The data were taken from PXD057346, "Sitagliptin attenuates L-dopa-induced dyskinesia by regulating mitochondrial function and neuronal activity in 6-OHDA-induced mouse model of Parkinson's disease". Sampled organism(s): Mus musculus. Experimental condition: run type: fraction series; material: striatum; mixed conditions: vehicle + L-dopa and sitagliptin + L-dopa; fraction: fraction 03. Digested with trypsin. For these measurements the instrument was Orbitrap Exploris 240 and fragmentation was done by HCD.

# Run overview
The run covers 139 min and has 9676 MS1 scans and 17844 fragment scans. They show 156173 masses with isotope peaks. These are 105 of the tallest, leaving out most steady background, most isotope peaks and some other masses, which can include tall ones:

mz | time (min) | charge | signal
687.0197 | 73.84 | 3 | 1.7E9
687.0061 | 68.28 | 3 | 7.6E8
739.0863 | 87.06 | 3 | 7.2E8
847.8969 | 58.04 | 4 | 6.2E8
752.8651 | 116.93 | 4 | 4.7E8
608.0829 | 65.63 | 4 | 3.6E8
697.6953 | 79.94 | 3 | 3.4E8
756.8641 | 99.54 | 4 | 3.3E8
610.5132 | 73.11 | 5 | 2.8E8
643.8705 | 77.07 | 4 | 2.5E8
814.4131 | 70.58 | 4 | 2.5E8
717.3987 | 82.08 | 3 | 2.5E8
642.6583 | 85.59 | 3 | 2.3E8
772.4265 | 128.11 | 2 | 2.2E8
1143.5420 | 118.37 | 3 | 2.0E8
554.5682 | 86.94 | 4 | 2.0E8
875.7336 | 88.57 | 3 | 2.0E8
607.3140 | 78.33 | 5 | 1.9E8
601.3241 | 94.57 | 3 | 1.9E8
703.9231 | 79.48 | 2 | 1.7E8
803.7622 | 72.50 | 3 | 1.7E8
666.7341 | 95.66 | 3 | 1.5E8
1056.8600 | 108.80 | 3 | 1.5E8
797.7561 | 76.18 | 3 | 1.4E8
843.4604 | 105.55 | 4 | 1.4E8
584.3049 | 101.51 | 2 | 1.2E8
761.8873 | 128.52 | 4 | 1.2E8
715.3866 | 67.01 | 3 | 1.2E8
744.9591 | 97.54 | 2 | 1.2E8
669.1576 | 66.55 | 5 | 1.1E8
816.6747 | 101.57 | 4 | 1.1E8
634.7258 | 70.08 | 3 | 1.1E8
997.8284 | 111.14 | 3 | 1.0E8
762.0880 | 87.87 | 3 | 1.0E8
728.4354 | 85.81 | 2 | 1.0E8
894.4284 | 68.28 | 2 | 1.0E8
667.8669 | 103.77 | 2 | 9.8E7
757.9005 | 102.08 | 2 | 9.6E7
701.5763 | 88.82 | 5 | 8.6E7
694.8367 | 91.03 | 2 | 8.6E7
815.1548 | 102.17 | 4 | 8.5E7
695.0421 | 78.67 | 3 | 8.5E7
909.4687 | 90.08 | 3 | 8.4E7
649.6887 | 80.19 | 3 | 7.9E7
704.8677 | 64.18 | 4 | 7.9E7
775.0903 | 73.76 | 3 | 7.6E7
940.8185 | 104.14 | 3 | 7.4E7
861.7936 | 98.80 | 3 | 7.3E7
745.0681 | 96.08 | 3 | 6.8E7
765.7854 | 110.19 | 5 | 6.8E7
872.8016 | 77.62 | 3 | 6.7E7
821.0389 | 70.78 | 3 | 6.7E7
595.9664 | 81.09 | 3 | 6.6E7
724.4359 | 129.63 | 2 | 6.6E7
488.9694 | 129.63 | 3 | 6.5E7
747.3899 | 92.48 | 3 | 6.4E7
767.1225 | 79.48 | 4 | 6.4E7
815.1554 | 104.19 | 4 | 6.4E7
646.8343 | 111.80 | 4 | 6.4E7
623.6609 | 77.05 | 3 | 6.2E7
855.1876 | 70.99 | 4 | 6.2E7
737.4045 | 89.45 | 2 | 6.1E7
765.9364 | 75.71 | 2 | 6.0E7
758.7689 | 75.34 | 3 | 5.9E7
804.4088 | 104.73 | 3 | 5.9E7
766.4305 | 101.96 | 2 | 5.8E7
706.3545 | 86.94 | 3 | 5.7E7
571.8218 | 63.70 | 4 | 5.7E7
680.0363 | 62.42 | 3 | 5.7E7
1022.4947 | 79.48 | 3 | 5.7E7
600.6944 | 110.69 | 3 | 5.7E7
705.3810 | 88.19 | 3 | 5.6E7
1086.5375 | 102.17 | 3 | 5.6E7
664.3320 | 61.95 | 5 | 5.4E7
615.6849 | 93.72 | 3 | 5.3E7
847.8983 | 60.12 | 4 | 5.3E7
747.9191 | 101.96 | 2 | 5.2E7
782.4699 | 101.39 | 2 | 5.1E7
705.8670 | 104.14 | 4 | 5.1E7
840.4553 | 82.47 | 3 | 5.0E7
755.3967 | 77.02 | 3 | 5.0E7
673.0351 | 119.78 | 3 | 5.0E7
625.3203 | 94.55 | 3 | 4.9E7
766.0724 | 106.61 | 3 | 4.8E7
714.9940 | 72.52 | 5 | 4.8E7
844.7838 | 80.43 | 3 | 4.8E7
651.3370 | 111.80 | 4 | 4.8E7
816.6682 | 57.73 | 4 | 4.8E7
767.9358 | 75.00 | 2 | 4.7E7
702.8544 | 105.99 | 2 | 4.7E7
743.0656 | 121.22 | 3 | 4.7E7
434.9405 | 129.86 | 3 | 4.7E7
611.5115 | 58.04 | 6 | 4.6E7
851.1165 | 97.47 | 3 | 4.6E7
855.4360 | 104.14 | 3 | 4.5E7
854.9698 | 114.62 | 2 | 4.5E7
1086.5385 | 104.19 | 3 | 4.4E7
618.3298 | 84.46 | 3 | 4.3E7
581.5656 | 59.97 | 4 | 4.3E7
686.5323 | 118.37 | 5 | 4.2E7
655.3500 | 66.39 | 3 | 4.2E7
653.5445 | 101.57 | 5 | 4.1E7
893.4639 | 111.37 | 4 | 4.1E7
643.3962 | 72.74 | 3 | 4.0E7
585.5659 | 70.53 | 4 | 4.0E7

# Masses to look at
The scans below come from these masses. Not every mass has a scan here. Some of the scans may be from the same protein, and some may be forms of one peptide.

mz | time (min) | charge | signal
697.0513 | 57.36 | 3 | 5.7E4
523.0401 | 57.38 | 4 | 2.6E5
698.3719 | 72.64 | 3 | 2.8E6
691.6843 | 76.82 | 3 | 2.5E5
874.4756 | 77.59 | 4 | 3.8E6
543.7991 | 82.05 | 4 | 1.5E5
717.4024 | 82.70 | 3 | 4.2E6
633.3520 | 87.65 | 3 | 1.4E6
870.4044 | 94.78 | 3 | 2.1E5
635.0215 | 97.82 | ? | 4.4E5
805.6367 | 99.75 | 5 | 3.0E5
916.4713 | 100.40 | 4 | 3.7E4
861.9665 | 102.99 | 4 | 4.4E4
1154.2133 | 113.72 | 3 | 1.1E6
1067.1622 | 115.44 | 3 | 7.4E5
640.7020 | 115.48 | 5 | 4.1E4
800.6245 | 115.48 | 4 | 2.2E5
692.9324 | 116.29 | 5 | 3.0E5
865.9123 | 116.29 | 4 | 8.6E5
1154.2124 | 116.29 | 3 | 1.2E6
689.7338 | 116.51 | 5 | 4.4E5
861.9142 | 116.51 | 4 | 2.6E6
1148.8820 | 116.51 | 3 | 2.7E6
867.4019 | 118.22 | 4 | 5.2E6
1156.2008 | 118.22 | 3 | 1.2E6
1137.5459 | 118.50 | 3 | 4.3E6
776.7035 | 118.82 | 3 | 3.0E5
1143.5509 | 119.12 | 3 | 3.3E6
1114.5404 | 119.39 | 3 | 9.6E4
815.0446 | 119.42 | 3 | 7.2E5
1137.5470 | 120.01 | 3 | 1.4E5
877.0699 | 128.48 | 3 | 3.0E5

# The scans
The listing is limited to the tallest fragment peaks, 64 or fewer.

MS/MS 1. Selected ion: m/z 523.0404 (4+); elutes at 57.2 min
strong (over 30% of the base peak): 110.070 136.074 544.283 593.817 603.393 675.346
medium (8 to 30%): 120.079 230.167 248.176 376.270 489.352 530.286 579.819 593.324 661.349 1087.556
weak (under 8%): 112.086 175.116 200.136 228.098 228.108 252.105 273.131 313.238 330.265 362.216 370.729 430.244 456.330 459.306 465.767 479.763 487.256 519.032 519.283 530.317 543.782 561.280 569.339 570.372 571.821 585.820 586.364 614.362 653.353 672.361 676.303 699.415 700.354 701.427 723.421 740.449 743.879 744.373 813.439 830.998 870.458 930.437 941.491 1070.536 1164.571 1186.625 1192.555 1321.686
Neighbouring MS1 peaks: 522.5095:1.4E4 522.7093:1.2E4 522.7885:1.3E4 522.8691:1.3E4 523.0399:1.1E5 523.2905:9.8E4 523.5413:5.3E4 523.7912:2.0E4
What it could be:
  (tmt)-EAMRIGAEVYHNLK(tmt) (confident, 99%)
Matched peaks: {"immonium H": 110.070, "immonium R-NH3": 112.086, "immonium Y": 136.074, "cleaved tag": 230.167, "internal-HN": 252.105, "y(4)-NH3²⁺": 362.216, "y(4)²⁺": 370.729, "y(1)": 376.270, "b(2)": 430.244, "b(7)²⁺": 479.763, "y(2)": 489.352, "b(8)²⁺": 544.283, "b(3)": 561.280, "y(3)-NH3": 586.364, "b(9)²⁺": 593.817, "y(3)": 603.393, "b(10)²⁺": 675.346, "b(4)-NH3": 700.354, "y(4)-NH3": 723.421, "y(4)": 740.449, "b(11)²⁺": 743.879, "b(5)-NH3": 813.439, "b(6)-NH3": 870.458, "b(7)-NH3": 941.491, "b(8)-NH3": 1070.536, "b(8)": 1087.556, "b(9)": 1186.625}

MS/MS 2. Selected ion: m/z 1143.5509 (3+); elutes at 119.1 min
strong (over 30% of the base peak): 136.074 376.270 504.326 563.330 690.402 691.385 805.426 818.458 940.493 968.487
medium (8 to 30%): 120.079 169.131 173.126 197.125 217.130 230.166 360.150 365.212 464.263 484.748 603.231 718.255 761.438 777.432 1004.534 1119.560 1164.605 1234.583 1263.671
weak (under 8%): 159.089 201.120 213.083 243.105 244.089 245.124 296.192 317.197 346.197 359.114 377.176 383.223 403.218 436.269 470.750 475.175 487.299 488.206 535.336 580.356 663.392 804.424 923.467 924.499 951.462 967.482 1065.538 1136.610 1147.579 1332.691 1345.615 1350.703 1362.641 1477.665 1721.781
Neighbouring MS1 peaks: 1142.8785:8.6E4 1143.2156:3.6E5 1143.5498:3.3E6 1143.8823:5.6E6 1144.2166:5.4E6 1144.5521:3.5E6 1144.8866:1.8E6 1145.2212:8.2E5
What it could be:
  (tmt)-SFVQNYPVVSIEDPFDQDDWGAWQK(tmt) (confident, 99%)
Matched peaks: {"immonium F": 120.079, "immonium Y": 136.074, "immonium W": 159.089, "internal-PV-CO": 169.131, "internal-SI-CO": 173.126, "internal-PV": 197.125, "internal-SI": 201.120, "internal-DP": 213.083, "internal-PF-CO": 217.130, "cleaved tag": 230.166, "internal-QN": 243.105, "internal-DQ": 244.089, "internal-PF": 245.124, "internal-PVV": 296.192, "b(1)": 317.197, "internal-DQD": 359.114, "internal-DPF": 360.150, "y(1)": 376.270, "internal-PVVS": 383.223, "a(2)": 436.269, "b(2)": 464.263, "internal-DPFD": 475.175, "y(2)-NH3": 487.299, "internal-PFDQ": 488.206, "y(2)": 504.326, "a(3)": 535.336, "b(3)": 563.330, "internal-PFDQD": 603.231, "a(4)": 663.392, "y(3)": 690.402, "b(4)": 691.385, "internal-PFDQDD": 718.255, "y(4)": 761.438, "a(5)": 777.432, "b(5)": 805.426, "y(5)": 818.458, "a(6)": 940.493, "b(6)-NH3": 951.462, "b(6)": 968.487, "y(6)": 1004.534, "b(7)": 1065.538, "y(7)": 1119.560, "a(8)": 1136.610, "b(8)-NH3": 1147.579, "b(8)": 1164.605, "y(8)": 1234.583, "b(9)": 1263.671, "b(10)-H2O": 1332.691, "y(9)-NH3": 1345.615, "b(10)": 1350.703, "y(9)": 1362.641, "y(10)": 1477.665, "y(12)": 1721.781}

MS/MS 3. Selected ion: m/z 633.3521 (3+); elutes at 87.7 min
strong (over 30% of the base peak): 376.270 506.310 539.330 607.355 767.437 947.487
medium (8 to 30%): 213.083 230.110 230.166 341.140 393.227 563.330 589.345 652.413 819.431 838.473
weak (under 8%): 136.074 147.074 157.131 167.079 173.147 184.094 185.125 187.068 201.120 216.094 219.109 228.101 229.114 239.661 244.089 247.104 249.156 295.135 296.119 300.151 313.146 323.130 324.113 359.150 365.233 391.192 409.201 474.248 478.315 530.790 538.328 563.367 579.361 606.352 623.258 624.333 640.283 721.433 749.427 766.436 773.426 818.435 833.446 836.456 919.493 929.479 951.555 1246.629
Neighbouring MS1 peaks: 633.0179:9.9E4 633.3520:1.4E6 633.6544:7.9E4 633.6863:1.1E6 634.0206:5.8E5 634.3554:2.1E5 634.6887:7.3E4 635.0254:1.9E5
What it could be:
  (tmt)-YITPDQLADLYK(tmt) (confident, 99%)
Matched peaks: {"immonium Y": 136.074, "internal-LA-CO": 157.131, "internal-LA": 185.125, "internal-AD": 187.068, "internal-DL-CO": 201.120, "internal-PD": 213.083, "internal-DQ-CO": 216.094, "internal-DL": 229.114, "cleaved tag": 230.166, "internal-DQ": 244.089, "internal-LAD": 300.151, "internal-PDQ": 341.140, "a(1)": 365.233, "y(1)": 376.270, "b(1)": 393.227, "a(2)": 478.315, "b(2)": 506.310, "y(2)": 539.330, "a(3)": 579.361, "b(3)-H2O": 589.345, "b(3)": 607.355, "internal-PDQLAD": 640.283, "y(3)": 652.413, "y(4)-H2O": 749.427, "y(4)": 767.437, "b(5)": 819.431, "y(5)": 838.473, "a(6)": 919.493, "b(6)-H2O": 929.479, "b(6)": 947.487, "y(6)": 951.555, "b(9)": 1246.629}

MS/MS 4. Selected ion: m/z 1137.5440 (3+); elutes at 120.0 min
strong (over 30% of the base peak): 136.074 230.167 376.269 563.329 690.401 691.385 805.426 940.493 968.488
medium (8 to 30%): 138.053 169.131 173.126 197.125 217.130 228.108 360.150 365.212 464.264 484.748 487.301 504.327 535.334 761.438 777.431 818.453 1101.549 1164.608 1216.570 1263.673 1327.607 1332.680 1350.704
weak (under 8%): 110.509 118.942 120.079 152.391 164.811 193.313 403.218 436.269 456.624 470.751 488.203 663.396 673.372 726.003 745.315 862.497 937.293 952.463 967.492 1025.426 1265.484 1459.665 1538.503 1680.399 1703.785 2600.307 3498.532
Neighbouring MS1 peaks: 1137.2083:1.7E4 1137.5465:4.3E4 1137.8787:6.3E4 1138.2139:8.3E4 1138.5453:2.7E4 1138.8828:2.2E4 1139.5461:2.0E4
Against scan 2, this peptide measures about 18.02 Da lighter. Shared peaks include scan 2's b(8), b(9), b(10), y(1), y(2), y(3), y(4) and y(5). Moved by the same mass: scan 2's y(7) to 1101.549, y(8) to 1216.570, y(10) to 1459.665, y(12) to 1703.785.
What it could be:
  (tmt)-SFVQNYPVVSIEDPFDQDD(-h2o)WGAWQK(tmt) (likely, 80%)
  (tmt)-SFVQNYPVVSIEDPFDQD(-h2o)DWGAWQK(tmt) (unlikely, 5%)
Matched peaks (top candidate): {"immonium F": 120.079, "immonium Y": 136.074, "internal-PV-CO": 169.131, "internal-PV": 197.125, "cleaved tag": 230.167, "internal-DPF": 360.150, "y(1)": 376.269, "a(2)": 436.269, "b(2)": 464.264, "y(2)-NH3": 487.301, "internal-PFDQ": 488.203, "y(2)": 504.327, "a(3)": 535.334, "b(3)": 563.329, "a(4)": 663.396, "b(4)-H2O": 673.372, "y(3)": 690.401, "b(4)": 691.385, "y(4)": 761.438, "a(5)": 777.431, "b(5)": 805.426, "y(5)": 818.453, "a(6)": 940.493, "b(6)": 968.488, "y(7)": 1101.549, "b(8)": 1164.608, "y(8)": 1216.570, "b(9)": 1263.673, "y(9)-NH3": 1327.607, "b(10)": 1350.704, "y(10)": 1459.665, "y(12)": 1703.785}

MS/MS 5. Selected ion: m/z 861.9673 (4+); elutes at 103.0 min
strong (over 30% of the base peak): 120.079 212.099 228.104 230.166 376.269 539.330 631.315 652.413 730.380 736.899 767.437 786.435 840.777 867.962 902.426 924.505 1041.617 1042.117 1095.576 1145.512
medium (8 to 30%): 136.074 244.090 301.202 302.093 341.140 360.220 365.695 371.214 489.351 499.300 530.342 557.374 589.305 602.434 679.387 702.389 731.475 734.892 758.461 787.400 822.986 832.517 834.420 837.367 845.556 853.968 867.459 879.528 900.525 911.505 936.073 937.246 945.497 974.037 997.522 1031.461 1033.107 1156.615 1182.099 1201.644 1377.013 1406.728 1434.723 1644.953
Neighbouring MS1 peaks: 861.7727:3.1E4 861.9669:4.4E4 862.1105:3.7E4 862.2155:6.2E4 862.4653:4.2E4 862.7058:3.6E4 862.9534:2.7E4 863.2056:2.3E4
What it could be:
  (tmt)-DATNVGDEGGFAPNILENK(tmt)EALELLK(tmt) (confident, 99%)
Matched peaks: {"immonium F": 120.079, "cleaved tag": 230.166, "internal-EGG": 244.090, "internal-GDE": 302.093, "y(1)": 376.269, "y(2)": 489.351, "y(3)": 602.434, "b(4)": 631.315, "a(5)": 702.389, "b(5)": 730.380, "y(4)": 731.475, "y(9)²⁺": 758.461, "b(6)": 787.400, "y(10)²⁺": 822.986, "y(11)²⁺": 879.528, "b(7)": 902.426, "y(12)²⁺": 936.073, "b(8)": 1031.461, "y(14)-NH3²⁺": 1033.107, "y(14)²⁺": 1041.617, "y(14)²⁺ M+1": 1042.117, "b(10)": 1145.512, "y(10)": 1644.953}
Probably mixed in: (tmt)-APTIEQMK(tmt)DVYIVQDLM(ox)ETDLYK(tmt), 4+, precursor 862.45. Ions: b(3) 499.300, y(2) 539.330, y(3) 652.413, y(4) 767.437, y(6) 997.522

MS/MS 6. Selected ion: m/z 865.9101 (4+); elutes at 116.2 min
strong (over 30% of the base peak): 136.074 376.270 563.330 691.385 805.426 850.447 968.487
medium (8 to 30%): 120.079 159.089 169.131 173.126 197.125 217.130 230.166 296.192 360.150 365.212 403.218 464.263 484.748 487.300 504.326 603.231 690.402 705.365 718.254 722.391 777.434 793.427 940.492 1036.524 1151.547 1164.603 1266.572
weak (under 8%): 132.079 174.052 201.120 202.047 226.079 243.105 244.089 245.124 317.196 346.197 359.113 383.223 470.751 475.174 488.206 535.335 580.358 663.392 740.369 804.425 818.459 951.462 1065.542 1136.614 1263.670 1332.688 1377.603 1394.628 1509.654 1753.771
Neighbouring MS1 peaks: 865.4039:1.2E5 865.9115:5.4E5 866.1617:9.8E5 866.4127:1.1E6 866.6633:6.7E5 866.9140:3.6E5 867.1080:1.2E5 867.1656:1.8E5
Against scan 2, the neutral mass is about 31.98 Da heavier. Recurring here: scan 2's b(4), b(5), b(6), b(7), b(8), b(9), y(1) and y(2). Shifted by that mass: that scan's y(3) to 722.391, y(4) to 793.427, y(5) to 850.447, y(6) to 1036.524, y(7) to 1151.547.
What it could be:
  (tmt)-SFVQNYPVVSIEDPFDQDDWGAW(diox)QK(tmt) (probable, 90%)
Matched peaks: {"immonium F": 120.079, "immonium Y": 136.074, "immonium W": 159.089, "internal-PV-CO": 169.131, "internal-SI-CO": 173.126, "internal-PV": 197.125, "internal-SI": 201.120, "internal-PF-CO": 217.130, "cleaved tag": 230.166, "internal-QN": 243.105, "internal-DQ": 244.089, "internal-PF": 245.124, "internal-PVV": 296.192, "b(1)": 317.196, "internal-DQD": 359.113, "internal-DPF": 360.150, "y(1)": 376.270, "internal-PVVS": 383.223, "b(2)": 464.263, "internal-DPFD": 475.174, "y(2)-NH3": 487.300, "internal-PFDQ": 488.206, "y(2)": 504.326, "a(3)": 535.335, "b(3)": 563.330, "internal-PFDQD": 603.231, "a(4)": 663.392, "b(4)": 691.385, "y(3)-NH3": 705.365, "internal-PFDQDD": 718.254, "y(3)": 722.391, "a(5)": 777.434, "y(4)": 793.427, "b(5)": 805.426, "y(5)": 850.447, "a(6)": 940.492, "b(6)-NH3": 951.462, "b(6)": 968.487, "y(6)": 1036.524, "b(7)": 1065.542, "a(8)": 1136.614, "y(7)": 1151.547, "b(8)": 1164.603, "b(9)": 1263.670, "y(8)": 1266.572, "b(10)-H2O": 1332.688, "y(9)-NH3": 1377.603, "y(9)": 1394.628, "y(10)": 1509.654, "y(12)": 1753.771}

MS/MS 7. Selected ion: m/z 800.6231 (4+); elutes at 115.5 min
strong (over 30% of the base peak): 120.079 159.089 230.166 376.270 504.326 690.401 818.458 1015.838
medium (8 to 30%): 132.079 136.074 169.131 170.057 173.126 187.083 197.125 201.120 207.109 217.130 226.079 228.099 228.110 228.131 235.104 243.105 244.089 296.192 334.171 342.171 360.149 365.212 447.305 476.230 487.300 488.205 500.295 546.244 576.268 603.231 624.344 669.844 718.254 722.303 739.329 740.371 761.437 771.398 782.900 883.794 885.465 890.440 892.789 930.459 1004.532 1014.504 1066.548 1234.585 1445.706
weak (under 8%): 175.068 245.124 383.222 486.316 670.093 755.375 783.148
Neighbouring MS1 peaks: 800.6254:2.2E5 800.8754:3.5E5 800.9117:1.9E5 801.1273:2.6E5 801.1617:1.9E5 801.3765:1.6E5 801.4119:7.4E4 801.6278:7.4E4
Relative to scan 2, this peptide measures about 229.17 Da lighter. Recurring here: that scan's y(1), y(2), y(3), y(4), y(5), y(6) and y(8). Moved by the same mass: scan 2's b(3) to 334.171, b(5) to 576.268, b(6) to 739.329.
What it could be:
  SFVQNYPVVSIEDPFDQDDWGAWQK(tmt) (probable, 90%)
Matched peaks: {"immonium F": 120.079, "immonium Y": 136.074, "immonium W": 159.089, "internal-PV-CO": 169.131, "internal-SI-CO": 173.126, "internal-PV": 197.125, "internal-SI": 201.120, "a(2)": 207.109, "internal-PF-CO": 217.130, "internal-VQ": 228.131, "cleaved tag": 230.166, "b(2)": 235.104, "internal-QN": 243.105, "internal-DQ": 244.089, "internal-PF": 245.124, "internal-PVV": 296.192, "b(3)": 334.171, "internal-VQN": 342.171, "internal-DPF": 360.149, "y(1)": 376.270, "internal-PVVS": 383.222, "y(2)-H2O": 486.316, "y(2)-NH3": 487.300, "internal-PFDQ": 488.205, "y(2)": 504.326, "b(5)": 576.268, "internal-PFDQD": 603.231, "y(3)": 690.401, "internal-PFDQDD": 718.254, "b(6)-NH3": 722.303, "b(6)": 739.329, "y(4)": 761.437, "y(5)": 818.458, "y(6)": 1004.532, "y(8)": 1234.585}

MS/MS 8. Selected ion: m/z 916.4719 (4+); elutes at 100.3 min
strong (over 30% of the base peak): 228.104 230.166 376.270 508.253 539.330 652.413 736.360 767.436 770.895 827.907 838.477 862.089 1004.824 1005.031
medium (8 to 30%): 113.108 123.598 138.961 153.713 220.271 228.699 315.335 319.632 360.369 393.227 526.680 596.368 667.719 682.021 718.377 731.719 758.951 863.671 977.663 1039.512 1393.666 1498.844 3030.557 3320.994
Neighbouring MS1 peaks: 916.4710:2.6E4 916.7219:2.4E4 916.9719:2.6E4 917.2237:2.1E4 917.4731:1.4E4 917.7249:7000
Relative to scan 3, the neutral mass is about 1764.82 Da heavier. The peaks in common include scan 3's b(1), y(1), y(2), y(3), y(4) and y(5).
What it could be:
  (tmt)-YDLDFK(tmt)SPDDPSRYITPDQLADLYK(tmt) (probable, 90%)
Matched peaks: {"cleaved tag": 230.166, "y(1)": 376.270, "b(1)": 393.227, "b(2)": 508.253, "y(2)": 539.330, "y(3)": 652.413, "internal-PSRYIT": 718.377, "b(4)": 736.360, "y(4)": 767.436, "b(10)²⁺": 827.907, "y(5)": 838.477, "b(18)³⁺": 862.089, "y(15)²⁺": 1005.031}

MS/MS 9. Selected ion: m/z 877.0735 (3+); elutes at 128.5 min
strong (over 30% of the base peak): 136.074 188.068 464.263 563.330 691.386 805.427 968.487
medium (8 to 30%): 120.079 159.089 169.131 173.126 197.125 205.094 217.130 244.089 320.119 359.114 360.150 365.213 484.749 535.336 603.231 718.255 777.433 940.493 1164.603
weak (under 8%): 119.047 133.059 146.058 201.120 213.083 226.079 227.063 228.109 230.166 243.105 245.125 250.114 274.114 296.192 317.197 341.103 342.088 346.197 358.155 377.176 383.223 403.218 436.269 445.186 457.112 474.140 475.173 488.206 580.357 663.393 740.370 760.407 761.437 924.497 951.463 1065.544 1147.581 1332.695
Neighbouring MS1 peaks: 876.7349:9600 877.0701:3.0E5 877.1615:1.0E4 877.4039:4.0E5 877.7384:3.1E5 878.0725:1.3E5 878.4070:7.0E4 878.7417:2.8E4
Against scan 2, the neutral mass is about 799.43 Da lighter. Shared peaks include scan 2's b(1), b(2), b(3), b(4), b(5), b(6), b(7) and b(8). Shifted by that mass: that scan's y(7) to 320.119 (y(2) here).
What it could be:
  (tmt)-SFVQNYPVVSIEDPFDQDDW (confident, 99%)
Matched peaks: {"immonium F": 120.079, "immonium Y": 136.074, "immonium W": 159.089, "internal-PV-CO": 169.131, "internal-SI-CO": 173.126, "internal-PV": 197.125, "internal-SI": 201.120, "y(1)": 205.094, "internal-DP": 213.083, "internal-PF-CO": 217.130, "cleaved tag": 230.166, "internal-QN": 243.105, "internal-DQ": 244.089, "internal-PF": 245.125, "internal-PVV": 296.192, "b(1)": 317.197, "y(2)": 320.119, "internal-IED": 358.155, "internal-DQD": 359.114, "internal-DPF": 360.150, "internal-PVVS": 383.223, "a(2)": 436.269, "internal-SIED": 445.186, "b(2)": 464.263, "internal-DQDD": 474.140, "internal-DPFD": 475.173, "internal-PFDQ": 488.206, "a(3)": 535.336, "b(3)": 563.330, "internal-PFDQD": 603.231, "a(4)": 663.393, "b(4)": 691.386, "internal-PFDQDD": 718.255, "a(5)": 777.433, "b(5)": 805.427, "a(6)": 940.493, "b(6)-NH3": 951.463, "b(6)": 968.487, "b(7)": 1065.544, "b(8)-NH3": 1147.581, "b(8)": 1164.603, "b(10)-H2O": 1332.695}

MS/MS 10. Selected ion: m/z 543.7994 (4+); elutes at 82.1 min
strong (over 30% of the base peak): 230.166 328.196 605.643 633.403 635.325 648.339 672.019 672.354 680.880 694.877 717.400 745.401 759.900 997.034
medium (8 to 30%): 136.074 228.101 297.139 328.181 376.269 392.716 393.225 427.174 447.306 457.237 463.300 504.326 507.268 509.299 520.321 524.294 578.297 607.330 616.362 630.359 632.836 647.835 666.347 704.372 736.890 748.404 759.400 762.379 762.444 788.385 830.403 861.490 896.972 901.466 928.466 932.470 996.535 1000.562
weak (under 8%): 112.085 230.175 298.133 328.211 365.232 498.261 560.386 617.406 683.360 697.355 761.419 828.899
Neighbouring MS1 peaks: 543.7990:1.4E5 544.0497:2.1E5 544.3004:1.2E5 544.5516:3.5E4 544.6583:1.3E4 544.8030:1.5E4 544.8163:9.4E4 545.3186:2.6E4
What it could be:
  (tmt)-YNQILRIEEELGSK(tmt) and a sodium ion in place of a proton (+21.982 Da), position not fixed by the fragments (probable, 90%)
Matched peaks: {"immonium R-NH3": 112.085, "immonium Y": 136.074, "cleaved tag": 230.166, "a(1)": 365.232, "y(1)": 376.269, "y(5)²⁺": 392.716, "b(1)": 393.225, "y(6)²⁺": 457.237, "y(2)": 463.300, "b(2)": 507.268, "b(6)²⁺": 509.299, "y(3)": 520.321, "y(8)²⁺": 578.297, "a(3)": 607.330, "b(8)²⁺": 630.359, "y(4)": 633.403, "b(3)": 635.325, "y(9)-NH3²⁺": 647.835, "b(9)²⁺": 694.877, "y(10)-NH3²⁺": 704.372, "b(4)": 748.404, "b(5)": 861.490, "b(6)-NH3": 1000.562}

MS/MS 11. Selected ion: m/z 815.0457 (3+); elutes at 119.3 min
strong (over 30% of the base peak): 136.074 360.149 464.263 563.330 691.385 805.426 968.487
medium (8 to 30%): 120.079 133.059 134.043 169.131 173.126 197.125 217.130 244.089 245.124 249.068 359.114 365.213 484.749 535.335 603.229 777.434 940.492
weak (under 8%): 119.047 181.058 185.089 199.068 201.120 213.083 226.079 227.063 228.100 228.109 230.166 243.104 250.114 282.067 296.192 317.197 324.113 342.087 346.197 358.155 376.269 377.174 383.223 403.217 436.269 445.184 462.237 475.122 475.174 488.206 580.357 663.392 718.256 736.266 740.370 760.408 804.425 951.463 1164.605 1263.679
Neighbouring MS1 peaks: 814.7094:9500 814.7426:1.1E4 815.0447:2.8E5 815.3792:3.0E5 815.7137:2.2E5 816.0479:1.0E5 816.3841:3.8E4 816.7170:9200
Against scan 9, this peptide measures about 186.08 Da lighter. The peaks in common include scan 9's b(1), b(2), b(3), b(4), b(5), b(6) and b(8).
What it could be:
  (tmt)-SFVQNYPVVSIEDPFDQDD (confident, 99%)
Matched peaks: {"immonium F": 120.079, "y(1)": 134.043, "immonium Y": 136.074, "internal-PV-CO": 169.131, "internal-SI-CO": 173.126, "internal-DP-CO": 185.089, "internal-PV": 197.125, "internal-SI": 201.120, "internal-DP": 213.083, "internal-PF-CO": 217.130, "cleaved tag": 230.166, "internal-QN": 243.104, "internal-DQ": 244.089, "internal-PF": 245.124, "y(2)": 249.068, "internal-PVV": 296.192, "b(1)": 317.197, "internal-IED": 358.155, "y(3)-H2O": 359.114, "internal-DPF": 360.149, "internal-PVVS": 383.223, "a(2)": 436.269, "internal-SIED": 445.184, "b(2)": 464.263, "y(4)-NH3": 475.122, "internal-DPFD": 475.174, "internal-PFDQ": 488.206, "a(3)": 535.335, "b(3)": 563.330, "internal-PFDQD": 603.229, "a(4)": 663.392, "b(4)": 691.385, "y(6)-H2O": 718.256, "y(6)": 736.266, "a(5)": 777.434, "b(5)": 805.426, "a(6)": 940.492, "b(6)-NH3": 951.463, "b(6)": 968.487, "b(8)": 1164.605, "b(9)": 1263.679}

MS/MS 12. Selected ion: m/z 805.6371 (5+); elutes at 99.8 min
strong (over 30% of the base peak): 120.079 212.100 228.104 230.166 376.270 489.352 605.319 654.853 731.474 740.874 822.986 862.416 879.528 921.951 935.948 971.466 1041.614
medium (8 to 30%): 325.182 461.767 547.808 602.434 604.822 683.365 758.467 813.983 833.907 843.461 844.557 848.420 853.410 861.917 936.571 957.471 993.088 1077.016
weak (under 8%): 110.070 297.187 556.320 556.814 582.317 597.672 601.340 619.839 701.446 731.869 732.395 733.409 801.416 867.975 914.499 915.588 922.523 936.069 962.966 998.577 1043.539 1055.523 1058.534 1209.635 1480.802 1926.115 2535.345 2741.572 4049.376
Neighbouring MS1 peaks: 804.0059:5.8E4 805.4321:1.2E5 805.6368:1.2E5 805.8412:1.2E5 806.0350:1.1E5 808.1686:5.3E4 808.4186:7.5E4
What it could be:
  (tmt)-YGK(tmt)DATN(deam)VGDEGGFAPNILENK(tmt)EALELLK(tmt) picked at isotope +1 (probable, 90%)
Matched peaks: {"immonium F": 120.079, "internal-PN": 212.100, "cleaved tag": 230.166, "internal-PNI": 325.182, "y(1)": 376.270, "b(4)²⁺": 461.767, "y(2)": 489.352, "b(6)²⁺": 547.808, "internal-ENK(tmt)": 601.340, "y(3)": 602.434, "b(7)²⁺": 605.319, "b(8)²⁺": 654.853, "b(9)²⁺": 683.365, "y(8)²⁺": 701.446, "y(4)": 731.474, "b(10)-H2O²⁺": 731.869, "b(10)²⁺": 740.874, "y(9)²⁺": 758.467, "y(10)-H2O²⁺": 813.983, "y(10)²⁺": 822.986, "b(12)²⁺": 833.907, "y(5)": 844.557, "b(13)-H2O²⁺": 853.410, "b(13)²⁺": 862.416, "y(11)²⁺": 879.528, "y(6)": 915.588, "b(4)": 922.523, "b(14)²⁺": 935.948, "y(12)²⁺": 936.069, "y(12)²⁺ M+1": 936.571, "b(15)²⁺": 971.466, "y(13)²⁺": 993.088, "y(14)²⁺": 1041.614, "b(17)²⁺": 1077.016, "b(7)": 1209.635}

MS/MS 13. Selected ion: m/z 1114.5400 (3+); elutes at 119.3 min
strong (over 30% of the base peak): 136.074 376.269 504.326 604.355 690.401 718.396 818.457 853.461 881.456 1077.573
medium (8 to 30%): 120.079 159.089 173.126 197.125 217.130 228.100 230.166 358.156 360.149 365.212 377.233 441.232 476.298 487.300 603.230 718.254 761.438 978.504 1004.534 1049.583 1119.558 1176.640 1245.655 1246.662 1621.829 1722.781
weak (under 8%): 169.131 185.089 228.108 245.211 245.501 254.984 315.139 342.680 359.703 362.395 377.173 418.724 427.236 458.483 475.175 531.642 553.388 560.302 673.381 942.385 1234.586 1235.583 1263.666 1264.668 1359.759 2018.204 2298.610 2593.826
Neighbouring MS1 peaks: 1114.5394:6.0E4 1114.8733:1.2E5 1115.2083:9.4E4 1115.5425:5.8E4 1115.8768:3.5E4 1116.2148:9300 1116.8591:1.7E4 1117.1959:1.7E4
Compared with scan 2, the neutral mass is about 87.03 Da lighter. Shared peaks include scan 2's y(1), y(2), y(3), y(4), y(5), y(6), y(7) and y(8). Shifted by that mass: that scan's b(2) to 377.233 (b(1) here), b(3) to 476.298 (b(2) here), b(4) to 604.355 (b(3) here), b(5) to 718.396 (b(4) here), b(6) to 881.456 (b(5) here).
What it could be:
  (tmt)-FVQNYPVVSIEDPFDQDDWGAWQK(tmt) (confident, 99%)
Matched peaks: {"immonium F": 120.079, "immonium Y": 136.074, "immonium W": 159.089, "internal-PV-CO": 169.131, "internal-PV": 197.125, "cleaved tag": 230.166, "internal-WQ": 315.139, "internal-IED": 358.156, "internal-DPF": 360.149, "y(1)": 376.269, "b(1)": 377.233, "internal-DPFD": 475.175, "b(2)": 476.298, "y(2)-NH3": 487.300, "y(2)": 504.326, "internal-PFDQD": 603.230, "b(3)": 604.355, "y(3)-NH3": 673.381, "y(3)": 690.401, "internal-PFDQDD": 718.254, "b(4)": 718.396, "y(4)": 761.438, "y(5)": 818.457, "a(5)": 853.461, "b(5)": 881.456, "b(6)": 978.504, "y(6)": 1004.534, "a(7)": 1049.583, "b(7)": 1077.573, "y(7)": 1119.558, "b(8)": 1176.640, "y(8)": 1234.586, "y(8) M+1": 1235.583, "b(9)-H2O": 1245.655, "b(9)-H2O M+1": 1246.662, "b(9)": 1263.666, "b(9) M+1": 1264.668}

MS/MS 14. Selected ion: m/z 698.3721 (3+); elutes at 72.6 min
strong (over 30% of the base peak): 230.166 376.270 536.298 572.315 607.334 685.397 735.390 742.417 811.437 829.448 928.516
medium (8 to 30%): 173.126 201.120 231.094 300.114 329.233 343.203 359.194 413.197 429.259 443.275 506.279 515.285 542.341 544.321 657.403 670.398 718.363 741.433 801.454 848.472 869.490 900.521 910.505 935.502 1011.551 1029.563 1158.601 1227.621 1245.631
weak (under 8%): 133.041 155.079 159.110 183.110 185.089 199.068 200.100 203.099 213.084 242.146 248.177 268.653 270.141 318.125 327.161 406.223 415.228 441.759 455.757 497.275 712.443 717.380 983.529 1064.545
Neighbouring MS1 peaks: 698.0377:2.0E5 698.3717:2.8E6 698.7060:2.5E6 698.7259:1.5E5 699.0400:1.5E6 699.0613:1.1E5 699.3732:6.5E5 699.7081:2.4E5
What it could be:
  (tmt)-VNQ(deam)IGSVTESLQAC(cam)K(tmt) (likely, 65%)
  (tmt)-VNQ(deam)IGSVTESIQAC(cam)K(tmt) (unlikely, 15%)
  (tmt)-VN(deam)QIGSVTESLQAC(cam)K(tmt) (unlikely, 15%)
Matched peaks (top candidate): {"immonium C(cam)": 133.041, "internal-VT-CO": 173.126, "internal-VT-H2O": 183.110, "internal-QA": 200.100, "internal-VT": 201.120, "internal-TE-CO": 203.099, "internal-TE-H2O": 213.084, "cleaved tag": 230.166, "internal-TE": 231.094, "internal-LQ": 242.146, "y(2)²⁺": 268.653, "internal-TES-H2O": 300.114, "internal-TES": 318.125, "b(1)": 329.233, "y(1)": 376.270, "b(2)": 443.275, "y(2)": 536.298, "a(3)": 544.321, "b(3)": 572.315, "y(3)": 607.334, "a(4)": 657.403, "b(4)": 685.397, "y(4)-H2O": 717.380, "y(4)-NH3": 718.363, "y(4)": 735.390, "b(5)": 742.417, "a(6)": 801.454, "b(6)-H2O": 811.437, "b(6)": 829.448, "y(5)": 848.472, "a(7)": 900.521, "b(7)-H2O": 910.505, "b(7)": 928.516, "y(6)": 935.502, "b(8)-H2O": 1011.551, "b(8)": 1029.563, "y(7)": 1064.545, "b(9)": 1158.601, "b(10)-H2O": 1227.621, "b(10)": 1245.631}

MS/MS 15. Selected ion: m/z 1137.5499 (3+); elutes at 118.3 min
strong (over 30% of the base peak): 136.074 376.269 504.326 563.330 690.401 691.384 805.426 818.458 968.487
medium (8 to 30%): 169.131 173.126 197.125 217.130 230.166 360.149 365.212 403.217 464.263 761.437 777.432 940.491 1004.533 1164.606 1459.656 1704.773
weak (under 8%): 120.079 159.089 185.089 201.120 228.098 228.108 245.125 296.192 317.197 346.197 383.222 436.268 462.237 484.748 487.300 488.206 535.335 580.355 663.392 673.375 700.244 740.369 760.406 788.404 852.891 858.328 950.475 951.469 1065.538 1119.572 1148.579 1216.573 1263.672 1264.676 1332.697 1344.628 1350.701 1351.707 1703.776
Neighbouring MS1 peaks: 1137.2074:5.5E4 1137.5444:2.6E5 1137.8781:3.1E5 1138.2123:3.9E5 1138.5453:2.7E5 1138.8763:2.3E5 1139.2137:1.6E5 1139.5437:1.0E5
Against scan 2, the neutral mass is about 18.00 Da lighter. Recurring here: that scan's b(9), b(10), y(1), y(2), y(3), y(4), y(5) and y(6). Shifted by that mass: scan 2's y(8) to 1216.573, y(9) to 1344.628, y(10) to 1459.656, y(12) to 1703.776.
What it could be:
  (tmt)-SFVQNYPVVSIEDPFDQD(-h2o)DWGAWQK(tmt) (likely, 80%)
  (tmt)-SFVQNYPVVSIEDPFDQDD(-h2o)WGAWQK(tmt) (unlikely, 5%)
Matched peaks (top candidate): {"immonium F": 120.079, "immonium Y": 136.074, "immonium W": 159.089, "internal-PV-CO": 169.131, "internal-SI-CO": 173.126, "internal-PV": 197.125, "internal-SI": 201.120, "internal-PF-CO": 217.130, "cleaved tag": 230.166, "internal-PF": 245.125, "internal-PVV": 296.192, "b(1)": 317.197, "internal-DPF": 360.149, "y(1)": 376.269, "internal-PVVS": 383.222, "a(2)": 436.268, "b(2)": 464.263, "y(2)-NH3": 487.300, "internal-PFDQ": 488.206, "y(2)": 504.326, "a(3)": 535.335, "b(3)": 563.330, "a(4)": 663.392, "b(4)-H2O": 673.375, "y(3)": 690.401, "b(4)": 691.384, "internal-PFDQD(-h2o)D": 700.244, "y(4)": 761.437, "a(5)": 777.432, "b(5)-NH3": 788.404, "b(5)": 805.426, "y(5)": 818.458, "a(6)": 940.491, "b(6)-H2O": 950.475, "b(6)-NH3": 951.469, "b(6)": 968.487, "y(6)": 1004.533, "b(7)": 1065.538, "b(8)": 1164.606, "y(8)": 1216.573, "b(9)": 1263.672, "b(9) M+1": 1264.676, "b(10)-H2O": 1332.697, "y(9)": 1344.628, "b(10)": 1350.701, "b(10) M+1": 1351.707, "y(10)": 1459.656, "y(12)": 1703.776, "y(12) M+1": 1704.773}

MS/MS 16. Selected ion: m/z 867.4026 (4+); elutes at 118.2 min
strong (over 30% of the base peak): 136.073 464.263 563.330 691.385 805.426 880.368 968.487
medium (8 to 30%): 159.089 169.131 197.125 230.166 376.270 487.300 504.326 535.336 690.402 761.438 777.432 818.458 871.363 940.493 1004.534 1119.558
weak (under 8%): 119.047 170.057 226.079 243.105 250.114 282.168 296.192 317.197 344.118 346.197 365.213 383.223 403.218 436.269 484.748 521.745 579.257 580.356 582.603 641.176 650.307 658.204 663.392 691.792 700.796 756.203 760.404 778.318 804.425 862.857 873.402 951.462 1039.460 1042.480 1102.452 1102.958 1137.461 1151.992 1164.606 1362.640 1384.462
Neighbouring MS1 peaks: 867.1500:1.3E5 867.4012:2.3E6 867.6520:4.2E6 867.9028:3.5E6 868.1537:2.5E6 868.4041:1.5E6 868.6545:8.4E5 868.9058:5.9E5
Compared with scan 2, this peptide measures about 37.95 Da heavier. The peaks in common include that scan's y(1), y(2), y(3), y(4), y(5), y(6), y(7) and y(9).
What it could be:
  (tmt)-SFVQNYPVVSIEDPFDQDDWGAWQK(tmt) with a calcium ion in place of two protons (+37.947 Da); the site is not settled (probable, 90%)
Matched peaks: {"immonium Y": 136.073, "immonium W": 159.089, "internal-PV-CO": 169.131, "internal-PV": 197.125, "cleaved tag": 230.166, "internal-QN": 243.105, "internal-PVV": 296.192, "b(1)": 317.197, "y(1)": 376.270, "internal-PVVS": 383.223, "a(2)": 436.269, "b(2)": 464.263, "y(2)-NH3": 487.300, "y(2)": 504.326, "a(3)": 535.336, "b(3)": 563.330, "internal-PFD(ca)QD": 641.176, "a(4)": 663.392, "y(3)": 690.402, "b(4)": 691.385, "internal-PFD(ca)QDD": 756.203, "y(4)": 761.438, "a(5)": 777.432, "b(5)": 805.426, "y(5)": 818.458, "y(12)-H2O²⁺": 871.363, "y(12)²⁺": 880.368, "a(6)": 940.493, "b(6)-NH3": 951.462, "b(6)": 968.487, "y(6)": 1004.534, "y(16)²⁺": 1102.452, "y(16)²⁺ M+1": 1102.958, "y(7)": 1119.558, "y(17)²⁺": 1151.992, "b(8)": 1164.606, "y(9)": 1362.640}

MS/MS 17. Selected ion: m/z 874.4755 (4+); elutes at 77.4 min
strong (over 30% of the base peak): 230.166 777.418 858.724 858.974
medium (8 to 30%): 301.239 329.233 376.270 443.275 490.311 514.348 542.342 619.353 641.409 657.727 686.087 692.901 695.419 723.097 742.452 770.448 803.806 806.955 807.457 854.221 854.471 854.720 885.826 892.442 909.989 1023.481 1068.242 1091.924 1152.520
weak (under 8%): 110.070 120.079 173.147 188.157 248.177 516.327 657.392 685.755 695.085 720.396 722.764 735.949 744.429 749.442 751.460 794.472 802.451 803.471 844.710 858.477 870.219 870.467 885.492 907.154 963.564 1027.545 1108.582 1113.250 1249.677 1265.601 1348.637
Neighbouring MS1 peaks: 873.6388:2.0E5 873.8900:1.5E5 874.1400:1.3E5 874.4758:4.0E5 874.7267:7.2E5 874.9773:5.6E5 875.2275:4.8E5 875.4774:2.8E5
What it could be:
  (tmt)-VNVVEQEK(tmt)IDK(tmt)LM(ox)IEMDGTENK(tmt) (confident, 99%)
Matched peaks: {"cleaved tag": 230.166, "a(1)": 301.239, "b(1)": 329.233, "y(1)": 376.270, "b(2)": 443.275, "y(2)": 490.311, "a(3)": 514.348, "b(3)": 542.342, "y(3)": 619.353, "b(4)": 641.409, "b(11)³⁺": 657.392, "b(11)³⁺ M+1": 657.727, "b(8)²⁺": 692.901, "b(12)³⁺": 695.085, "b(12)³⁺ M+1": 695.419, "y(4)": 720.396, "a(5)": 742.452, "b(9)²⁺": 749.442, "b(5)": 770.448, "y(5)": 777.418, "b(10)²⁺": 806.955, "b(10)²⁺ M+1": 807.457, "p-CH4SO⁴⁺": 858.477, "p-NH3⁴⁺": 870.219, "p-NH3⁴⁺ M+1": 870.467, "y(6)": 892.442, "y(7)": 1023.481, "b(7)": 1027.545, "y(8)": 1152.520, "y(9)": 1265.601, "y(10)-CH4SO": 1348.637}

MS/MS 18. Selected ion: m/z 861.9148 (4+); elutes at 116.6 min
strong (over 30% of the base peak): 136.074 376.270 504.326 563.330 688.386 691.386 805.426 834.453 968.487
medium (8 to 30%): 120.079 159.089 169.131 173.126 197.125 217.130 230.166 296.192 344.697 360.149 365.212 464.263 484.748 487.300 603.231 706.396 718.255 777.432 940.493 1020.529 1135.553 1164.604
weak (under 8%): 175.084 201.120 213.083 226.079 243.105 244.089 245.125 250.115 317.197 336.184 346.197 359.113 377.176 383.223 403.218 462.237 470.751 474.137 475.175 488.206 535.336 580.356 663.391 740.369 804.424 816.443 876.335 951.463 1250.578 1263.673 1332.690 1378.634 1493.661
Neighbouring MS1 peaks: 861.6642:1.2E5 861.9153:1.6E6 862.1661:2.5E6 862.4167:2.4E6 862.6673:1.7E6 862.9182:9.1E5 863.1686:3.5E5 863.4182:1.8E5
Relative to scan 2, the neutral mass is about 16.00 Da heavier. The peaks in common include that scan's b(3), b(4), b(5), b(6), b(8), b(9), y(1) and y(2). Shifted by that mass: that scan's y(3) to 706.396, y(4) to 777.432, y(5) to 834.453, y(6) to 1020.529, y(7) to 1135.553.
What it could be:
  (tmt)-SFVQNYPVVSIEDPFDQDDWGAW(ox)QK(tmt) (probable, 90%)
Matched peaks: {"immonium F": 120.079, "immonium Y": 136.074, "immonium W": 159.089, "internal-PV-CO": 169.131, "internal-SI-CO": 173.126, "internal-PV": 197.125, "internal-SI": 201.120, "internal-DP": 213.083, "internal-PF-CO": 217.130, "cleaved tag": 230.166, "internal-QN": 243.105, "internal-DQ": 244.089, "internal-PF": 245.125, "internal-PVV": 296.192, "b(1)": 317.197, "internal-DQD": 359.113, "internal-DPF": 360.149, "y(1)": 376.270, "internal-PVVS": 383.223, "b(2)": 464.263, "internal-DQDD": 474.137, "internal-DPFD": 475.175, "y(2)-NH3": 487.300, "internal-PFDQ": 488.206, "y(2)": 504.326, "a(3)": 535.336, "b(3)": 563.330, "internal-PFDQD": 603.231, "a(4)": 663.391, "y(3)-H2O": 688.386, "b(4)": 691.386, "y(3)": 706.396, "internal-PFDQDD": 718.255, "y(4)": 777.432, "b(5)": 805.426, "y(5)": 834.453, "a(6)": 940.493, "b(6)-NH3": 951.463, "b(6)": 968.487, "y(6)": 1020.529, "y(7)": 1135.553, "b(8)": 1164.604, "y(8)": 1250.578, "b(9)": 1263.673, "b(10)-H2O": 1332.690, "y(9)": 1378.634, "y(10)": 1493.661}

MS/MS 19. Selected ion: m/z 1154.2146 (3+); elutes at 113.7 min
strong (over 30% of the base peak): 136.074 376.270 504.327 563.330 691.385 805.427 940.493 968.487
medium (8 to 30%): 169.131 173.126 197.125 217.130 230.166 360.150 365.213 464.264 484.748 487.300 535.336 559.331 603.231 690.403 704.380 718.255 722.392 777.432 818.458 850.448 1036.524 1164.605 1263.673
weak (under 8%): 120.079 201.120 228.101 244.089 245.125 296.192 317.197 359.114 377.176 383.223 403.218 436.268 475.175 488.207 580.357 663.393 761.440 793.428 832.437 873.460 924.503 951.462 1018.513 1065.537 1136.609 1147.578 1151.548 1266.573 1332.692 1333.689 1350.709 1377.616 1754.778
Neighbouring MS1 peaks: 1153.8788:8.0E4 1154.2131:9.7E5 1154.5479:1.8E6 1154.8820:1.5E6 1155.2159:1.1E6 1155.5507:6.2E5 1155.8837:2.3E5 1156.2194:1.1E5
Same neutral mass as scan 6, in a different charge state, but 3 min earlier. Shared peaks include scan 6's y(1), y(2), y(3), y(4), y(5), y(6), y(7) and y(8).
What it could be:
  (tmt)-SFVQNYPVVSIEDPFDQDDWGAW(diox)QK(tmt) (likely, 80%)
  (tmt)-SFVQNYPVVSIEDPFDQDDW(diox)GAWQK(tmt) (unlikely, 5%)
Matched peaks (top candidate): {"immonium F": 120.079, "immonium Y": 136.074, "internal-PV-CO": 169.131, "internal-SI-CO": 173.126, "internal-PV": 197.125, "internal-SI": 201.120, "internal-PF-CO": 217.130, "cleaved tag": 230.166, "internal-DQ": 244.089, "internal-PF": 245.125, "internal-PVV": 296.192, "b(1)": 317.197, "internal-DQD": 359.114, "internal-DPF": 360.150, "y(1)": 376.270, "internal-PVVS": 383.223, "a(2)": 436.268, "b(2)": 464.264, "internal-DPFD": 475.175, "y(2)-NH3": 487.300, "internal-PFDQ": 488.207, "y(2)": 504.327, "a(3)": 535.336, "b(3)": 563.330, "internal-PFDQD": 603.231, "a(4)": 663.393, "b(4)": 691.385, "y(3)-H2O": 704.380, "internal-PFDQDD": 718.255, "y(3)": 722.392, "a(5)": 777.432, "y(4)": 793.428, "b(5)": 805.427, "y(5)": 850.448, "a(6)": 940.493, "b(6)-NH3": 951.462, "b(6)": 968.487, "y(6)": 1036.524, "b(7)": 1065.537, "a(8)": 1136.609, "b(8)-NH3": 1147.578, "y(7)": 1151.548, "b(8)": 1164.605, "b(9)": 1263.673, "y(8)": 1266.573, "b(10)-H2O": 1332.692, "b(10)-H2O M+1": 1333.689, "b(10)": 1350.709, "y(9)-NH3": 1377.616}

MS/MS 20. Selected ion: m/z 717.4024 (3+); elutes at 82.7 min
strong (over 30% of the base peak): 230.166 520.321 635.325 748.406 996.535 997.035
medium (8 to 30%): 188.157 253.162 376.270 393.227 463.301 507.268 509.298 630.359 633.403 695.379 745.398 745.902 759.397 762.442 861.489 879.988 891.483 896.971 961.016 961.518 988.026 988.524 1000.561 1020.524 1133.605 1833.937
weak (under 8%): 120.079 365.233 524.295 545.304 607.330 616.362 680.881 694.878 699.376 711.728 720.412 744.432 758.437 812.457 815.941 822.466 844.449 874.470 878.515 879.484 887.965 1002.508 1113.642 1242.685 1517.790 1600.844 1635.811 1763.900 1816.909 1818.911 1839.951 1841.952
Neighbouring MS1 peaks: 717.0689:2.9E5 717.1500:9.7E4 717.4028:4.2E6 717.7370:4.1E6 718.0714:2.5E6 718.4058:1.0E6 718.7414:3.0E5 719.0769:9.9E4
Relative to scan 10, the neutral mass is about 21.98 Da lighter. The peaks in common include scan 10's b(5), b(6)²⁺, b(8)²⁺, b(9)²⁺, y(1), y(2), y(3) and y(4).
What it could be:
  (tmt)-YNQILRIEEELGSK(tmt) (confident, 99%)
Matched peaks: {"cleaved tag": 230.166, "a(1)": 365.233, "y(1)": 376.270, "b(1)": 393.227, "y(2)": 463.301, "b(2)": 507.268, "b(6)²⁺": 509.298, "y(3)": 520.321, "a(3)": 607.330, "b(8)²⁺": 630.359, "y(4)": 633.403, "b(3)": 635.325, "b(9)²⁺": 694.878, "b(9)²⁺ M+1": 695.379, "p-NH3³⁺": 711.728, "a(4)": 720.412, "y(5)-H2O": 744.432, "b(4)": 748.406, "y(11)²⁺": 758.437, "b(10)²⁺": 759.397, "y(5)": 762.442, "b(11)²⁺": 815.941, "y(12)²⁺": 822.466, "b(12)²⁺": 844.449, "b(5)": 861.489, "y(13)²⁺": 879.484, "y(13)²⁺ M+1": 879.988, "b(13)²⁺": 887.965, "y(6)": 891.483, "b(6)-NH3": 1000.561, "y(7)-H2O": 1002.508, "y(7)": 1020.524, "b(7)-NH3": 1113.642, "y(8)": 1133.605, "b(8)-NH3": 1242.685, "b(10)": 1517.790}

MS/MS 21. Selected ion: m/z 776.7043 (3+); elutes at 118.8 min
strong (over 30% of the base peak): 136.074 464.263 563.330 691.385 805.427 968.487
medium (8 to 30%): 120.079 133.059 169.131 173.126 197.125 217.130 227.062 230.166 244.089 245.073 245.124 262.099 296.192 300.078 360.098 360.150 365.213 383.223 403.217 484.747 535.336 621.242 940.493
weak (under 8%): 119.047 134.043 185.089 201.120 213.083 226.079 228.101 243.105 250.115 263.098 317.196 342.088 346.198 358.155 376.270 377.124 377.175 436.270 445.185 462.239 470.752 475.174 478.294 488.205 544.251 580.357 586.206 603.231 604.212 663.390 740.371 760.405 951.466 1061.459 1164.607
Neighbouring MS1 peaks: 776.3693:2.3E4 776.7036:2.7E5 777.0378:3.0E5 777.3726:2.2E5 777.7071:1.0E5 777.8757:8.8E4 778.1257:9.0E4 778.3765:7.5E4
Relative to scan 11, the neutral mass is about 115.02 Da lighter. Recurring here: that scan's b(1), b(2), b(3), b(4), b(5), b(6), b(8) and y(1). Moved by the same mass: that scan's y(6) to 621.242 (y(5) here).
What it could be:
  (tmt)-SFVQNYPVVSIEDPFDQD (confident, 99%)
Matched peaks: {"immonium F": 120.079, "y(1)": 134.043, "immonium Y": 136.074, "internal-PV-CO": 169.131, "internal-SI-CO": 173.126, "internal-DP-CO": 185.089, "internal-PV": 197.125, "internal-SI": 201.120, "internal-DP": 213.083, "internal-PF-CO": 217.130, "cleaved tag": 230.166, "internal-QN": 243.105, "y(2)-H2O": 244.089, "y(2)-NH3": 245.073, "internal-PF": 245.124, "y(2)": 262.099, "internal-FD": 263.098, "internal-PVV": 296.192, "b(1)": 317.196, "internal-IED": 358.155, "y(3)-NH3": 360.098, "internal-DPF": 360.150, "y(3)": 377.124, "internal-PVVS": 383.223, "a(2)": 436.270, "internal-SIED": 445.185, "b(2)": 464.263, "internal-DPFD": 475.174, "internal-PFDQ": 488.205, "a(3)": 535.336, "b(3)": 563.330, "y(5)-H2O": 603.231, "y(5)-NH3": 604.212, "y(5)": 621.242, "a(4)": 663.390, "b(4)": 691.385, "b(5)": 805.427, "a(6)": 940.493, "b(6)-NH3": 951.466, "b(6)": 968.487, "b(8)": 1164.607}

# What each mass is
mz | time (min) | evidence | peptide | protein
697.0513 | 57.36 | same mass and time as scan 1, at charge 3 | (tmt)-EAMRIGAEVYHNLK(tmt) | Eno1
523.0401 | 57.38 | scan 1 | (tmt)-EAMRIGAEVYHNLK(tmt) | Eno1
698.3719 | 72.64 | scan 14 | (tmt)-VNQ(deam)IGSVTESLQAC(cam)K(tmt) (site uncertain) | Eno1 (or a close relative)
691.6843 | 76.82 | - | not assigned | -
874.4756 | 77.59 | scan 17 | (tmt)-VNVVEQEK(tmt)IDK(tmt)LM(ox)IEMDGTENK(tmt) | Eno1
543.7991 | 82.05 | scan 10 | (tmt)-YNQILRIEEELGSK(tmt), carrying a sodium ion in place of a proton (+21.982 Da) at an undetermined site | Eno1
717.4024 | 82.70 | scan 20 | (tmt)-YNQILRIEEELGSK(tmt) | Eno1
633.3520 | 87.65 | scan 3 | (tmt)-YITPDQLADLYK(tmt) | Eno1
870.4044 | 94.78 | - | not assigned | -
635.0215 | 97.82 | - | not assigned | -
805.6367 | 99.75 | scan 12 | (tmt)-YGK(tmt)DATN(deam)VGDEGGFAPNILENK(tmt)EALELLK(tmt) picked at isotope +1 | Eno1
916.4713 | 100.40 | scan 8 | (tmt)-YDLDFK(tmt)SPDDPSRYITPDQLADLYK(tmt) | Eno1
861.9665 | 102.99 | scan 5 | (tmt)-DATNVGDEGGFAPNILENK(tmt)EALELLK(tmt) | Eno1
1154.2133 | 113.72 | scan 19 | (tmt)-SFVQNYPVVSIEDPFDQDDWGAW(diox)QK(tmt) (site uncertain) | Eno1
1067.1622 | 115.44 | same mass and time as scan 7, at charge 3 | SFVQNYPVVSIEDPFDQDDWGAWQK(tmt) | Eno1
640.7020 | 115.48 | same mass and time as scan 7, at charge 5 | SFVQNYPVVSIEDPFDQDDWGAWQK(tmt) | Eno1
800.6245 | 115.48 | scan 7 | SFVQNYPVVSIEDPFDQDDWGAWQK(tmt) | Eno1
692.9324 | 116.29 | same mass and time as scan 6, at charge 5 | (tmt)-SFVQNYPVVSIEDPFDQDDWGAW(diox)QK(tmt) | Eno1
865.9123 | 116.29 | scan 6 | (tmt)-SFVQNYPVVSIEDPFDQDDWGAW(diox)QK(tmt) | Eno1
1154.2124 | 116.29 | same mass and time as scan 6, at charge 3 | (tmt)-SFVQNYPVVSIEDPFDQDDWGAW(diox)QK(tmt) | Eno1
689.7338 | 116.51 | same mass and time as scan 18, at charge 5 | (tmt)-SFVQNYPVVSIEDPFDQDDWGAW(ox)QK(tmt) | Eno1
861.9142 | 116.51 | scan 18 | (tmt)-SFVQNYPVVSIEDPFDQDDWGAW(ox)QK(tmt) | Eno1
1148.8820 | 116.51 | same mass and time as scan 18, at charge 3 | (tmt)-SFVQNYPVVSIEDPFDQDDWGAW(ox)QK(tmt) | Eno1
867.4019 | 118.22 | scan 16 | (tmt)-SFVQNYPVVSIEDPFDQDDWGAWQK(tmt) plus a calcium ion in place of two protons (+37.947 Da), site not determined | Eno1
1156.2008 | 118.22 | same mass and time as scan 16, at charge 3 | (tmt)-SFVQNYPVVSIEDPFDQDDWGAWQK(tmt) with a calcium ion in place of two protons (+37.947 Da); the site is not settled | Eno1
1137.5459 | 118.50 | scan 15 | (tmt)-SFVQNYPVVSIEDPFDQD(-h2o)DWGAWQK(tmt) (site uncertain) | Eno1
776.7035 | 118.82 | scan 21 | (tmt)-SFVQNYPVVSIEDPFDQD | Eno1
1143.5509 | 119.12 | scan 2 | (tmt)-SFVQNYPVVSIEDPFDQDDWGAWQK(tmt) | Eno1
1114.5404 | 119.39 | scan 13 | (tmt)-FVQNYPVVSIEDPFDQDDWGAWQK(tmt) | Eno1
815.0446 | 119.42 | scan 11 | (tmt)-SFVQNYPVVSIEDPFDQDD | Eno1
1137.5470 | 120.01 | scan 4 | (tmt)-SFVQNYPVVSIEDPFDQDD(-h2o)WGAWQK(tmt) (site uncertain) | Eno1
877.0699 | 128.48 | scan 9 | (tmt)-SFVQNYPVVSIEDPFDQDDW | Eno1

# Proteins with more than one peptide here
- Scans 1, 2, 3, 4, 5, 6, 7, 8, 9, 10, 11, 12, 13, 14, 15, 16, 17, 18, 19, 20 and 21: 13 peptides of Alpha-enolase (Eno1, P17182). These scans cover residues 82-103, 180-193, 200-228, 257-306, 344-358 and 407-420 of its 434 residues. 1 of the peptides could also come from a close relative.